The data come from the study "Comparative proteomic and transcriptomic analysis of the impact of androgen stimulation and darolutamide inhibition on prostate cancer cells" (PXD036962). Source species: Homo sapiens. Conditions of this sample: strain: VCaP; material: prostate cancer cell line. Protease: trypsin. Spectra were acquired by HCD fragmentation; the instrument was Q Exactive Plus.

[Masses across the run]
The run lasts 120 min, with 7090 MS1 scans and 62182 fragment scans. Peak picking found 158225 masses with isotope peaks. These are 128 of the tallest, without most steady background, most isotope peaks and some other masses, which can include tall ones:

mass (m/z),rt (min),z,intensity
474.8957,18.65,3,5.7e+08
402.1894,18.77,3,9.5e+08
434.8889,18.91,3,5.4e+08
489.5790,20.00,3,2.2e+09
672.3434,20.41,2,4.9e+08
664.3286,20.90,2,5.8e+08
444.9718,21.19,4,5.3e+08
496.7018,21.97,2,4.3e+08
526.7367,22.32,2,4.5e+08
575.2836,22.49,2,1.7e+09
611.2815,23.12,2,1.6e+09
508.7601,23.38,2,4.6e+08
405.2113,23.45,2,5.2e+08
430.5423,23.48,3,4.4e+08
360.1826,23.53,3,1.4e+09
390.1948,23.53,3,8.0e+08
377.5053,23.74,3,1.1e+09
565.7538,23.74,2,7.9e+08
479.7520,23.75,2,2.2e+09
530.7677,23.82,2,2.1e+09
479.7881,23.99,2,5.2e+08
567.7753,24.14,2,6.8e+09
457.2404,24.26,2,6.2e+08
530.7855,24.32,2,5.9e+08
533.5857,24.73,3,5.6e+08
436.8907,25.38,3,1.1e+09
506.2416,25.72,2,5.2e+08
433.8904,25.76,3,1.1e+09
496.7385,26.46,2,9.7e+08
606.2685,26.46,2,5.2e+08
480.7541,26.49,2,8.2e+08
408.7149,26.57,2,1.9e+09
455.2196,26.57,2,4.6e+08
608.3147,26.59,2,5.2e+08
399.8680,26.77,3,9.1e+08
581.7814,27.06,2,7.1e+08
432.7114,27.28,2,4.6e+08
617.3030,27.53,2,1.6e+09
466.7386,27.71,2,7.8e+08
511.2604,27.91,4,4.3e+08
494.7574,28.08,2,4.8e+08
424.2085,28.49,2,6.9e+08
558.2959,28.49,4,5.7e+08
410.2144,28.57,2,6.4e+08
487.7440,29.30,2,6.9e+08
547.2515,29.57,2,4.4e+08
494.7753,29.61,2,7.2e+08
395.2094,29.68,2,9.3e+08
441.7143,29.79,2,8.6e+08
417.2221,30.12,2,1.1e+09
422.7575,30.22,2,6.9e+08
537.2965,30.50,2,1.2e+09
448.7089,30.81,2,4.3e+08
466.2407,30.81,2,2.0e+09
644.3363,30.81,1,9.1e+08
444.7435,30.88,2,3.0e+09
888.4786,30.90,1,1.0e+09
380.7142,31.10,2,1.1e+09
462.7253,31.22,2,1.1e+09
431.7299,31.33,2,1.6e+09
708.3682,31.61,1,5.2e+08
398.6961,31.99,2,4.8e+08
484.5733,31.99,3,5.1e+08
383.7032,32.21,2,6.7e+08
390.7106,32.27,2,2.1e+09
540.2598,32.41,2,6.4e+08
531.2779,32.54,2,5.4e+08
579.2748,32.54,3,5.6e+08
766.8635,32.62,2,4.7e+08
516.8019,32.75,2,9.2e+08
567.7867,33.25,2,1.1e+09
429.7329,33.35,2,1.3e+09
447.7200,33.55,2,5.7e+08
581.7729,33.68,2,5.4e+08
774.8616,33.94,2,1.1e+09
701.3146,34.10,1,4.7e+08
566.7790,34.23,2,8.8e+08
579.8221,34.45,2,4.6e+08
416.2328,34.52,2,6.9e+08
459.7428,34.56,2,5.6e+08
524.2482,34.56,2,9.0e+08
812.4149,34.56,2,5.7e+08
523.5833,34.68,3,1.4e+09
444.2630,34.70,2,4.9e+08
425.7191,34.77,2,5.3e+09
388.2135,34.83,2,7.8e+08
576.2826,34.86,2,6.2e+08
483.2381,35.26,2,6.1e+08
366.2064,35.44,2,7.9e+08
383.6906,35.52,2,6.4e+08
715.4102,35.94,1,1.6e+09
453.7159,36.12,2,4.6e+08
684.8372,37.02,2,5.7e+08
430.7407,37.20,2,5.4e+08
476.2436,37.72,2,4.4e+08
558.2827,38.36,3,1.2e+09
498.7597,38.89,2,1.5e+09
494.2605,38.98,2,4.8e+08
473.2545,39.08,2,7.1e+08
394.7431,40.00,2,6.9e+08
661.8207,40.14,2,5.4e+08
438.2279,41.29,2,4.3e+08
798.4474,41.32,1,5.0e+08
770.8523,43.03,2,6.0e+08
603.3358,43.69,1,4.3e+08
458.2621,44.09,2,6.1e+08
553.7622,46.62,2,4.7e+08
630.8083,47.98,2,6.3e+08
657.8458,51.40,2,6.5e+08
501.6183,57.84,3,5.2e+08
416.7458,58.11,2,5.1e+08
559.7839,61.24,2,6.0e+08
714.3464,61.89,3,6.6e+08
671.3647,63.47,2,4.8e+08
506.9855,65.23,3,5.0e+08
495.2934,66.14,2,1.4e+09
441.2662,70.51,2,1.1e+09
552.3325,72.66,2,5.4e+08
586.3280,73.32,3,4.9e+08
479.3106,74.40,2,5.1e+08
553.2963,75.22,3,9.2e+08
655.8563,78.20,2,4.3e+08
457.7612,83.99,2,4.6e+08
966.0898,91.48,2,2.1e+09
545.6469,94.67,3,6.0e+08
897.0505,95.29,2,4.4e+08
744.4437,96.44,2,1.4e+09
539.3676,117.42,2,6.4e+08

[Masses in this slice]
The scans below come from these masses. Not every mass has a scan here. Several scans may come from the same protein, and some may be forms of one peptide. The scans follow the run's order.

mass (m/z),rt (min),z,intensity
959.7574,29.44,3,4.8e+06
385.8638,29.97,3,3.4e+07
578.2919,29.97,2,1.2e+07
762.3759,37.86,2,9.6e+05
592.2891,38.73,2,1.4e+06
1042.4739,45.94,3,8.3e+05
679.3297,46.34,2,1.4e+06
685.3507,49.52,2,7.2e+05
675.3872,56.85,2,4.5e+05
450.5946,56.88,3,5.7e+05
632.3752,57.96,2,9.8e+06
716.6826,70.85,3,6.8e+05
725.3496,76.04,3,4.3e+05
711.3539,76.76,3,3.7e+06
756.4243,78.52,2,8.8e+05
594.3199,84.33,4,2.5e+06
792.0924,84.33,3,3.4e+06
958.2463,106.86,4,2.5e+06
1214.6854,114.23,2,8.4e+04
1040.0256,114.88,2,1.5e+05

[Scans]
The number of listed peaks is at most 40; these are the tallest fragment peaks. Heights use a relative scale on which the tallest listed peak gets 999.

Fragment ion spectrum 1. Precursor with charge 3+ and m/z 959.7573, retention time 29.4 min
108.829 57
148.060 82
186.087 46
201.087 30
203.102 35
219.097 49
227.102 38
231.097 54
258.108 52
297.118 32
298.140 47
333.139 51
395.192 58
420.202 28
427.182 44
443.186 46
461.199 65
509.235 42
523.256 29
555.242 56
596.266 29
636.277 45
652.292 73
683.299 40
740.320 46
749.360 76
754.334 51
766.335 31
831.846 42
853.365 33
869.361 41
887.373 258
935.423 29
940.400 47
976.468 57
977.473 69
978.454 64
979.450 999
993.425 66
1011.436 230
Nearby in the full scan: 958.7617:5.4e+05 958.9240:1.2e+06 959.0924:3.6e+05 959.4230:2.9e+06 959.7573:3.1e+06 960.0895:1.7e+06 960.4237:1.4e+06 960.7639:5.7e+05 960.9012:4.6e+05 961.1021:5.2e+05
Annotation: no assignments
Top hit: not identified

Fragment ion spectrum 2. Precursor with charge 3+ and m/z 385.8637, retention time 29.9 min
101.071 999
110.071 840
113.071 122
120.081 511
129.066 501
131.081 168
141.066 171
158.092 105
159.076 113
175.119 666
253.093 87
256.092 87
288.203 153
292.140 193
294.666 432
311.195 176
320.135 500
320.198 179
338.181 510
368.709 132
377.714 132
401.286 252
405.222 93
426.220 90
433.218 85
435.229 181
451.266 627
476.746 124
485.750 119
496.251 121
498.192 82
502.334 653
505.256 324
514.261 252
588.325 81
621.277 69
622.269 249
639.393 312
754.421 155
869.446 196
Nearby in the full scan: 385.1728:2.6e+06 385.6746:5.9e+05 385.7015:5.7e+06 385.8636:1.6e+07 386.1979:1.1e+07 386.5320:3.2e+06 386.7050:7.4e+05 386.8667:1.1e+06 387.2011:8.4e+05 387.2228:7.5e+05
Annotation:
- y1+, 175.119
- y2+, 288.203
- y3+, 401.286
- y4+, 502.334
- y5+, 639.393
- y5++, 320.198
- y6+, 754.421
- y6++, 377.714
- y7+, 869.446
- y7++, 435.229
- y8++, 485.750
- y9++, 514.261
- b2+, 129.066
- y5-H2O++, 311.195
- y6-H2O++, 368.709
- y7-H2O++, 426.220
- y8-H2O++, 476.746
- y9-H2O++, 505.256
- a2+, 101.071
- a3+, 158.092
- int GT-CO, 131.081
- int GT-H2O, 141.066
- int GT, 159.076
- int DH, 253.093
- immonium H, 110.071
Top hit: GAGTDDHTLIR 99%

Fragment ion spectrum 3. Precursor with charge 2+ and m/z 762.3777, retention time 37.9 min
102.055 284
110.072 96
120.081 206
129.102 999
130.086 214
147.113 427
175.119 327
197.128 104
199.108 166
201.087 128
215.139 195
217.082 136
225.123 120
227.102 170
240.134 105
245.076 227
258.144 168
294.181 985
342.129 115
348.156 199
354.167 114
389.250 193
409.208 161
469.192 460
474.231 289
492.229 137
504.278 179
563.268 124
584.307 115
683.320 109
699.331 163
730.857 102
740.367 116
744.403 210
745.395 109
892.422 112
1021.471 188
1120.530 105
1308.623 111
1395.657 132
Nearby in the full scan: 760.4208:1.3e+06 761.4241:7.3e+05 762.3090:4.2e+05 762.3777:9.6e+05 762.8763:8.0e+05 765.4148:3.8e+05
Annotation:
- y1+, 147.113
- y4+, 492.229
- y5+, 563.268
- y8+, 892.422
- y9+, 1021.471
- y10+, 1120.530
- y12+, 1308.623
- y13+, 1395.657
- y1-H2O+, 129.102
- y1-NH3+, 130.086
- y2-H2O+, 258.144
- b2-NH3+, 199.108
- immonium E, 102.055
Top hit: KSSTVESEIASEEK 99%

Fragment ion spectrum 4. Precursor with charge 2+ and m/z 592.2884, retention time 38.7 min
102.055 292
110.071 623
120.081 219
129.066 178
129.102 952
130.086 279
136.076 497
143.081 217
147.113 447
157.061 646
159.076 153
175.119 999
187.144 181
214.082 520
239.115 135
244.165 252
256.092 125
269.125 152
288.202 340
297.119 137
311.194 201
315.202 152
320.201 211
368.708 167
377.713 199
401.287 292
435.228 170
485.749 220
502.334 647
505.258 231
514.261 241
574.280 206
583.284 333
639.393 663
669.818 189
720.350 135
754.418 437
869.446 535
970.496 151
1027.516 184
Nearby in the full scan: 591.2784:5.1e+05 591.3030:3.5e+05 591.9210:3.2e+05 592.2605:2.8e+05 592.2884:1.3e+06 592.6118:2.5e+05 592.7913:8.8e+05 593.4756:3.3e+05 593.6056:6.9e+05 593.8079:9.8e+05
Against scan 2, this peptide measures about 27.99 Da heavier. The peaks in common include that scan's y5+, y5++, y6+, y6++, y7+, y7++, y8++ and y9++. Shifted by that mass: that scan's b2+ to 157.061.
Annotation:
- y1+, 175.119
- y2+, 288.202
- y3+, 401.287
- y4+, 502.334
- y5+, 639.393
- y5++, 320.201
- y6+, 754.418
- y6++, 377.713
- y7+, 869.446
- y7++, 435.228
- y8+, 970.496
- y8++, 485.749
- y9+, 1027.516
- y9++, 514.261
- b2+, 157.061
- b3+, 214.082
- y5-H2O++, 311.194
- y6-H2O++, 368.708
- y9-H2O++, 505.258
- b4-H2O+, 297.119
- a2+, 129.066
- precursor-H2O++, 583.284
- int GT, 159.076
- int HT, 239.115
- immonium H, 110.071
Top hit: [Formyl]-GAGTDDHTLIR 90%

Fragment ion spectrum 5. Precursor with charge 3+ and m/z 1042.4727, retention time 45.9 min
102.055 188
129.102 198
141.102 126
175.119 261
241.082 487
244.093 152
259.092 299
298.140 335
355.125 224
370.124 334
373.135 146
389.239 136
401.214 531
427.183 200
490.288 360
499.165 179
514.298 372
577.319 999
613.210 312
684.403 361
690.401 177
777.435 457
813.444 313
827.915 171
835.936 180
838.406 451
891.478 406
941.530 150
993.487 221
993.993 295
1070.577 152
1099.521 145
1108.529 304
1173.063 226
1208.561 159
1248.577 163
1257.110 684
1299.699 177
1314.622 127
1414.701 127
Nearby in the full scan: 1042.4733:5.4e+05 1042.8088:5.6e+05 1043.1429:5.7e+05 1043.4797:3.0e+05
Annotation:
- y1+, 175.119
- y3+, 401.214
- y4+, 514.298
- y6+, 684.403
- y7+, 813.444
- y8+, 941.530
- y9+, 1070.577
- y11+, 1299.699
- y12+, 1414.701
- y14++, 835.936
- y17++, 993.487
- y19++, 1108.529
- y20++, 1173.063
- y21++, 1208.561
- y22++, 1257.110
- b2+, 241.082
- b3+, 370.124
- b4+, 499.165
- b5+, 613.210
- y19-H2O++, 1099.521
- y22-NH3++, 1248.577
- int EN, 244.093
- int EE, 259.092
- int PAE, 298.140
- int EEN-H2O, 355.125
- int EEN, 373.135
- int PAEE, 427.183
- immonium E, 102.055
- y17++ isotope, 993.993
Top hit: [Gln->pyro-Glu]-QEEENPAEETGEEKQDTQEKEGILPER 99%

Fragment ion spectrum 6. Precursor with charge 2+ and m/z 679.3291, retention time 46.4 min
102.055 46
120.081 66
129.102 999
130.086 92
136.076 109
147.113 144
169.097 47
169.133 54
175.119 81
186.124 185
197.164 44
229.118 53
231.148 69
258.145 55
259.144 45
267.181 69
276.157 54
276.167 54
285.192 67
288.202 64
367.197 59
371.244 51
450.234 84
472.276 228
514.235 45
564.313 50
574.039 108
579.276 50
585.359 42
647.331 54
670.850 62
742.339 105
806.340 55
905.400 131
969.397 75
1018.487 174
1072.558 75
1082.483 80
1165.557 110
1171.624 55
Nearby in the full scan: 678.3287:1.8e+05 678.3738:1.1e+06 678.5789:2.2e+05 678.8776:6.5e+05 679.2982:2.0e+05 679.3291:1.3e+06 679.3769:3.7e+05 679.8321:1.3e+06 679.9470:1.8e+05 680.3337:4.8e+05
Annotation:
- y1+, 147.113
- y3+, 367.197
- y4+, 514.235
- y6+, 806.340
- y7+, 969.397
- y8+, 1082.483
- b2+, 276.167
- y1-H2O+, 129.102
- y1-NH3+, 130.086
- y4-CH4SO+, 450.234
- y5-CH4SO+, 579.276
- y6-CH4SO+, 742.339
- y7-CH4SO+, 905.400
- y8-CH4SO+, 1018.487
- y9-CH4SO+, 1165.557
- b2-NH3+, 259.144
- b3-H2O+, 371.244
- precursor-CH4SO++, 647.331
- immonium E, 102.055
- immonium F, 120.081
- immonium Y, 136.076
Top hit: KFLYYEM[Oxidation]GYK 99%

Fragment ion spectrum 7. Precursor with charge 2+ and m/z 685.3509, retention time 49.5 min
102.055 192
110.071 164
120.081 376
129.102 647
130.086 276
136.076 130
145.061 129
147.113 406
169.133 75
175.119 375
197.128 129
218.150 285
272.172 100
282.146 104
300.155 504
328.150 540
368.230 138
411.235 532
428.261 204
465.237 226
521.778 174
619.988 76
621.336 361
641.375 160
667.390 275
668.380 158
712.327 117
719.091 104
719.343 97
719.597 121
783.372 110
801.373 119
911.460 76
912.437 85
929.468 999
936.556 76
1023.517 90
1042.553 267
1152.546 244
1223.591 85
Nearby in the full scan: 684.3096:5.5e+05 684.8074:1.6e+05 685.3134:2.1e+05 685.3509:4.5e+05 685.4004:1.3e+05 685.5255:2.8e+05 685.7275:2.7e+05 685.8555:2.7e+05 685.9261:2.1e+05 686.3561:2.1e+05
Annotation:
- y1+, 147.113
- y2+, 218.150
- y8+, 929.468
- y8++, 465.237
- y9+, 1042.553
- y9++, 521.778
- b3+, 328.150
- b9+, 1023.517
- b10+, 1152.546
- b11+, 1223.591
- y1-H2O+, 129.102
- y1-NH3+, 130.086
- y8-H2O+, 911.460
- y8-NH3+, 912.437
- a3+, 300.155
- int PERAEE, 712.327
- immonium E, 102.055
Top hit: [Formyl]-EGILPERAEEAK 35%

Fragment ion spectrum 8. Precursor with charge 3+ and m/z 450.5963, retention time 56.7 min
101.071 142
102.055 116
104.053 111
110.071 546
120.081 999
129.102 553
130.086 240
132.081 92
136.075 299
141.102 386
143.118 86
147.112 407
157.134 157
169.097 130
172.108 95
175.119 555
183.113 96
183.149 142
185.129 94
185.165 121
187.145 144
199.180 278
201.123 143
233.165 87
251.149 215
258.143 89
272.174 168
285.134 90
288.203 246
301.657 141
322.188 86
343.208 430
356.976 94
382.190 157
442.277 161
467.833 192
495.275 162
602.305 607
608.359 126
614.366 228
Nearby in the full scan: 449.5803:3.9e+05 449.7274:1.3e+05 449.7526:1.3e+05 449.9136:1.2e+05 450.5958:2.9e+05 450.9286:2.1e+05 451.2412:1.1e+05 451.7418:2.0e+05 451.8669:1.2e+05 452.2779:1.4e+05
Annotation:
- y1+, 175.119
- y3+, 343.208
- y3++, 172.108
- y4+, 442.277
- y6+, 614.366
- b2+, 251.149
- b3+, 382.190
- b4+, 495.275
- b5+, 608.359
- immonium Q, 101.071
- immonium M, 104.053
- immonium H, 110.071
Top hit: LHMLLQTAVPAR 99%

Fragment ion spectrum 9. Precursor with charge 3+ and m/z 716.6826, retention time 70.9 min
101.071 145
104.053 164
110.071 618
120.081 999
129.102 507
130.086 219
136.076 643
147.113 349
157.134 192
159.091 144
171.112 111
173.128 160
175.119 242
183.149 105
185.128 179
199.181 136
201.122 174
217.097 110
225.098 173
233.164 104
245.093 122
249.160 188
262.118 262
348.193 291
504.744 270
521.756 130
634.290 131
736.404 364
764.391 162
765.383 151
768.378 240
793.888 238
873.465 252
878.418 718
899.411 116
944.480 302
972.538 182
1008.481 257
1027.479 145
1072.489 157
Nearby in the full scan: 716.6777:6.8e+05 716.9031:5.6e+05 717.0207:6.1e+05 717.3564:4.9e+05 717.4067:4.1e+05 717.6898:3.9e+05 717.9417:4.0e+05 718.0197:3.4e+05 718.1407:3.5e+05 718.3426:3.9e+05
Annotation:
- y1+, 147.113
- y7+, 764.391
- y9+, 1008.481
- y9++, 504.744
- b7+, 768.378
- b8+, 899.411
- b9+, 1027.479
- y1-H2O+, 129.102
- y1-NH3+, 130.086
- y9-CH4SO+, 944.480
- immonium Q, 101.071
- immonium M, 104.053
- immonium H, 110.071
- immonium F, 120.081
Top hit: LNHNAAFMQIPM[Oxidation]GLEGNFK 90%

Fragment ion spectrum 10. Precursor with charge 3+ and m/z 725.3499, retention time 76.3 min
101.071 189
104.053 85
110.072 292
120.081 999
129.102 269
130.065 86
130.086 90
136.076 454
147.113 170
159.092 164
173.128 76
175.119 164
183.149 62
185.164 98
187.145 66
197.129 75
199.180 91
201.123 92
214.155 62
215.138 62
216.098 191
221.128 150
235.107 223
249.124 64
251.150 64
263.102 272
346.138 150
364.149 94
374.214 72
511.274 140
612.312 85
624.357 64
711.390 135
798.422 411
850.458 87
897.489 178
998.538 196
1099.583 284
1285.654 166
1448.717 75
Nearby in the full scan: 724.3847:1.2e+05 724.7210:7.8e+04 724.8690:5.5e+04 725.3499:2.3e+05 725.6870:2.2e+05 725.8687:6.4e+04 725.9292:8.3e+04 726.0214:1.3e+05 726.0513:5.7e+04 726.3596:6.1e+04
Annotation:
- y1+, 175.119
- y3+, 374.214
- y4+, 511.274
- y5+, 624.357
- y6+, 711.390
- y7+, 798.422
- y8+, 897.489
- y9+, 998.538
- y10+, 1099.583
- y11+, 1285.654
- y12+, 1448.717
- b2+, 263.102
- b3+, 364.149
- b3-H2O+, 346.138
- a2+, 235.107
- int TV-CO, 173.128
- int TV, 201.123
- int SQ, 216.098
- int TF-CO, 221.128
- int TF, 249.124
- int LH, 251.150
- immonium Q, 101.071
- immonium H, 110.072
- immonium F, 120.081
- immonium Y, 136.076
- immonium W, 159.092
Top hit: FDTFSQYWTTVSSLHQAR 99%

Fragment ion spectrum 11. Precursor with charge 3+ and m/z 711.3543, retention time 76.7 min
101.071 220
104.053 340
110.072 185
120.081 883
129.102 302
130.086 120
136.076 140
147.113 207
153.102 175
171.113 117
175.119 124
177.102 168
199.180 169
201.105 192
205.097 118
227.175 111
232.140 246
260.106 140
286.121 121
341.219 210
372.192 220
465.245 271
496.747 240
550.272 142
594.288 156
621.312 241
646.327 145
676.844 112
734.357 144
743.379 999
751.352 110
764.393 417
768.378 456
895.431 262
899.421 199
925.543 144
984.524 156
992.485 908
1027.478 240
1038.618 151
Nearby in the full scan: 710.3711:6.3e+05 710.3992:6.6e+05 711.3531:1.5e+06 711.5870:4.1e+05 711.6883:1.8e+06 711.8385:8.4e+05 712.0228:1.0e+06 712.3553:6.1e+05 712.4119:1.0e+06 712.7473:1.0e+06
Against scan 9, this peptide measures about 15.98 Da lighter. Recurring here: scan 9's b7+, b8+, b9+, y1+ and y7+. Moved by the same mass, divided by the ion's charge: that scan's y9+ to 992.485, y9++ to 496.747.
Annotation:
- y1+, 147.113
- y4+, 465.245
- y5+, 594.288
- y7+, 764.393
- y8+, 895.431
- y9+, 992.485
- y9++, 496.747
- b5+, 550.272
- b6+, 621.312
- b7+, 768.378
- b8+, 899.421
- b9+, 1027.478
- y1-H2O+, 129.102
- y1-NH3+, 130.086
- b7-NH3+, 751.352
- int GL, 171.113
- int MQ, 260.106
- int PMG, 286.121
- immonium Q, 101.071
- immonium M, 104.053
- immonium H, 110.072
- immonium F, 120.081
Top hit: LNHNAAFMQIPMGLEGNFK 99%

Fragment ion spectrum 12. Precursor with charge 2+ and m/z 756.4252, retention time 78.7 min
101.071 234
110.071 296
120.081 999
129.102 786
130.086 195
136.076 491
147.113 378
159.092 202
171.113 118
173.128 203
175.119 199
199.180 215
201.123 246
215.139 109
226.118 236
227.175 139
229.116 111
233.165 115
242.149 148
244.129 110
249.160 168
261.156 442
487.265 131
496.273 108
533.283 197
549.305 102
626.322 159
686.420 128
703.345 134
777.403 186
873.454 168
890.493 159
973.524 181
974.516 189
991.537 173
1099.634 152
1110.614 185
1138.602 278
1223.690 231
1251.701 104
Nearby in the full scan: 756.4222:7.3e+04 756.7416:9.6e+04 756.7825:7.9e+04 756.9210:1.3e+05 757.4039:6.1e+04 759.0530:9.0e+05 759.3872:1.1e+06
Annotation:
- y1+, 147.113
- y2+, 261.156
- b4+, 533.283
- b6+, 777.403
- b7+, 890.493
- b8+, 991.537
- b8++, 496.273
- b9+, 1138.602
- b10+, 1251.701
- y1-H2O+, 129.102
- y1-NH3+, 130.086
- y2-NH3+, 244.129
- b7-NH3+, 873.454
- b8-H2O+, 973.524
- b8-NH3+, 974.516
- b8-H2O++, 487.265
- a9+, 1110.614
- a10+, 1223.690
- int LT, 215.139
- immonium F, 120.081
- immonium Y, 136.076
Top hit: RYNVPFLTFINK 99%

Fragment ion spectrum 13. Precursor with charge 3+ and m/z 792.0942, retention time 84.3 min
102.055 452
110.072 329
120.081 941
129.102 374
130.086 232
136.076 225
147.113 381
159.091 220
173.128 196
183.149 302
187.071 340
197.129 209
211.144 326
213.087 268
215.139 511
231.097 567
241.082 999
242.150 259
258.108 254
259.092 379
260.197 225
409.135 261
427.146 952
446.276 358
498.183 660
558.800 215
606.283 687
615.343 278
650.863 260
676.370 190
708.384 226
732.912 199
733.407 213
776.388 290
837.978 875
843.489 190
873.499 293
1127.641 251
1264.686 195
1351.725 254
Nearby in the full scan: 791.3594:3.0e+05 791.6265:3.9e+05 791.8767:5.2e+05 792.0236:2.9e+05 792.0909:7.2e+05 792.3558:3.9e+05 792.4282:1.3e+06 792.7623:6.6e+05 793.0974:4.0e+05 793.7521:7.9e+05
Annotation:
- y1+, 147.113
- y2+, 260.197
- y3+, 446.276
- y6+, 843.489
- y9+, 1127.641
- y10+, 1264.686
- y11+, 1351.725
- y11++, 676.370
- y12++, 732.912
- y14++, 837.978
- y15++, 873.499
- b2+, 259.092
- y1-H2O+, 129.102
- y1-NH3+, 130.086
- b2-H2O+, 241.082
- b4-H2O+, 427.146
- b5-H2O+, 498.183
- a1+, 102.055
- a2+, 231.097
- int PL-CO, 183.149
- int EG, 187.071
- int PL, 211.144
- int GAL, 242.150
- int EGA, 258.108
- immonium H, 110.072
- immonium F, 120.081
- immonium W, 159.091
- y12++ isotope, 733.407
Top hit: EEEGALAPLLSHGQVHFLWIK 99%

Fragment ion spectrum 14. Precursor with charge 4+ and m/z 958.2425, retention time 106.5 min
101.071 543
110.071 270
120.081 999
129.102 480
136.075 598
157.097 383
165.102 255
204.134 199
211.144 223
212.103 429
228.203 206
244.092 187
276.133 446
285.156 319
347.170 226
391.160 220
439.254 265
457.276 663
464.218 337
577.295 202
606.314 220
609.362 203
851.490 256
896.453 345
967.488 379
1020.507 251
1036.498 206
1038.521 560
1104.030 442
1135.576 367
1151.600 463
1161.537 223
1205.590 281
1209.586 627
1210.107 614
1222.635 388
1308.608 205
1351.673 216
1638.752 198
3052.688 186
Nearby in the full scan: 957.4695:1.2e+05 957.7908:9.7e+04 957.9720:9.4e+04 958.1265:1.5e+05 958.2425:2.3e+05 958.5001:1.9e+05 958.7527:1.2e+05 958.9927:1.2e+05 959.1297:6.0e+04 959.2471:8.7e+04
Annotation:
- y5+, 606.314
- y10+, 1205.590
- y19++, 1104.030
- y21++, 1209.586
- b2+, 157.097
- b3+, 285.156
- a2+, 129.102
- int PLLD, 439.254
- int PLLDAV, 609.362
- immonium Q, 101.071
- immonium Y, 136.075
Top hit: GVQPLLDAVLEYLPNPSEVQNYAILNKEDDSKEK isolated at M+1 40%

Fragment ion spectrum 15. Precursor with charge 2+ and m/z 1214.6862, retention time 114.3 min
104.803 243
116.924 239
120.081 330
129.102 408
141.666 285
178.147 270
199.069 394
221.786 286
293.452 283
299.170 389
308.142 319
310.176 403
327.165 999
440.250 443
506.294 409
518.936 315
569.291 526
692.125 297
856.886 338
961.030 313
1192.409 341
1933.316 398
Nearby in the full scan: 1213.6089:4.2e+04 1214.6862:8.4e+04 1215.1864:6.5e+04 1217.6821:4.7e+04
Annotation:
- y2+, 310.176
- y4+, 506.294
- b3+, 327.165
- b4+, 440.250
- b5+, 569.291
- y1-H2O+, 129.102
- a3+, 299.170
Top hit: [Formyl]-ANLLEIAPHLSAPLPIMLPVYK 35%

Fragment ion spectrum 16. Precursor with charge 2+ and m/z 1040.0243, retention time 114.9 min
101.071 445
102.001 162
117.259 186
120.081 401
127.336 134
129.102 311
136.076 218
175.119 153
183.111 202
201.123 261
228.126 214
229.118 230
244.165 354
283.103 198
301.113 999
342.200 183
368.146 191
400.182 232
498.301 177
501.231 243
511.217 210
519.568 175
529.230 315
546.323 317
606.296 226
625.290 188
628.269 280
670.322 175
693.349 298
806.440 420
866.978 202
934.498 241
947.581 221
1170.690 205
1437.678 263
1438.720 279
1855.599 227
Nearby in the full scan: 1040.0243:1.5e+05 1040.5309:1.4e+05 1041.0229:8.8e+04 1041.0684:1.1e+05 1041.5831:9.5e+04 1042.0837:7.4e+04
Annotation:
- y5+, 546.323
- y7+, 806.440
- y8+, 934.498
- b3+, 301.113
- b4+, 400.182
- y1-H2O+, 129.102
- b3-H2O+, 283.103
- b5-H2O+, 511.217
- int VEL, 342.200
- immonium Q, 101.071
- immonium F, 120.081
Top hit: N[Deamidated]GQVELNEFLQLM[Oxidation]SAIQK 85%

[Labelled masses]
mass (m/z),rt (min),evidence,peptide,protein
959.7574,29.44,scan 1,no label,-
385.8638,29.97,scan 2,GAGTDDHTLIR,ANXA5
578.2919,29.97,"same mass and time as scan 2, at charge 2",GAGTDDHTLIR,ANXA5
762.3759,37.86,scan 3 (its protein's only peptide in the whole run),KSSTVESEIASEEK,ZBTB1 (rests on one peptide)
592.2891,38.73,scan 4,[Formyl]-GAGTDDHTLIR,ANXA5
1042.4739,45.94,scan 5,[Gln->pyro-Glu]-QEEENPAEETGEEKQDTQEKEGILPER,ENSA
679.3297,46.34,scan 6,KFLYYEM[Oxidation]GYK,GPD2
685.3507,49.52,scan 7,[Formyl]-EGILPERAEEAK (only a guess),"ENSA, if the peptide is right"
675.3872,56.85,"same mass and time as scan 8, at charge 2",LHMLLQTAVPAR,NBEAL2
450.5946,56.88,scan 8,LHMLLQTAVPAR,NBEAL2
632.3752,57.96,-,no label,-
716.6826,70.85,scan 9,LNHNAAFMQIPM[Oxidation]GLEGNFK,GFM1
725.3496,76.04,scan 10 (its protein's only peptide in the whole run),FDTFSQYWTTVSSLHQAR,IPP (rests on one peptide)
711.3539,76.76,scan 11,LNHNAAFMQIPMGLEGNFK,GFM1
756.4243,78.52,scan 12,RYNVPFLTFINK,GFM1
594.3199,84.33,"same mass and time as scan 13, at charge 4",EEEGALAPLLSHGQVHFLWIK,AP1M2
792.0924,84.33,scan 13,EEEGALAPLLSHGQVHFLWIK,AP1M2
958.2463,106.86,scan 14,GVQPLLDAVLEYLPNPSEVQNYAILNKEDDSKEK isolated at M+1 (only a guess),"GFM1, if the peptide is right"
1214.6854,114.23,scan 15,[Formyl]-ANLLEIAPHLSAPLPIMLPVYK (only a guess),"GPD2, if the peptide is right"
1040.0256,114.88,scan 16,N[Deamidated]GQVELNEFLQLM[Oxidation]SAIQK,GPD2

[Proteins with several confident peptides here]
- Scans 6 and 16: 2 peptides of Glycerol-3-phosphate dehydrogenase, mitochondrial (GPD2, P43304). These scans cover residues 597-606 and 676-693 of its 727 residues. Scan 15 may belong here too.
- Scans 9, 11 and 12: 2 peptides of Elongation factor G, mitochondrial (GFM1, Q96RP9). These scans cover residues 164-175 and 194-212 of its 751 residues. Scan 14 may belong here too.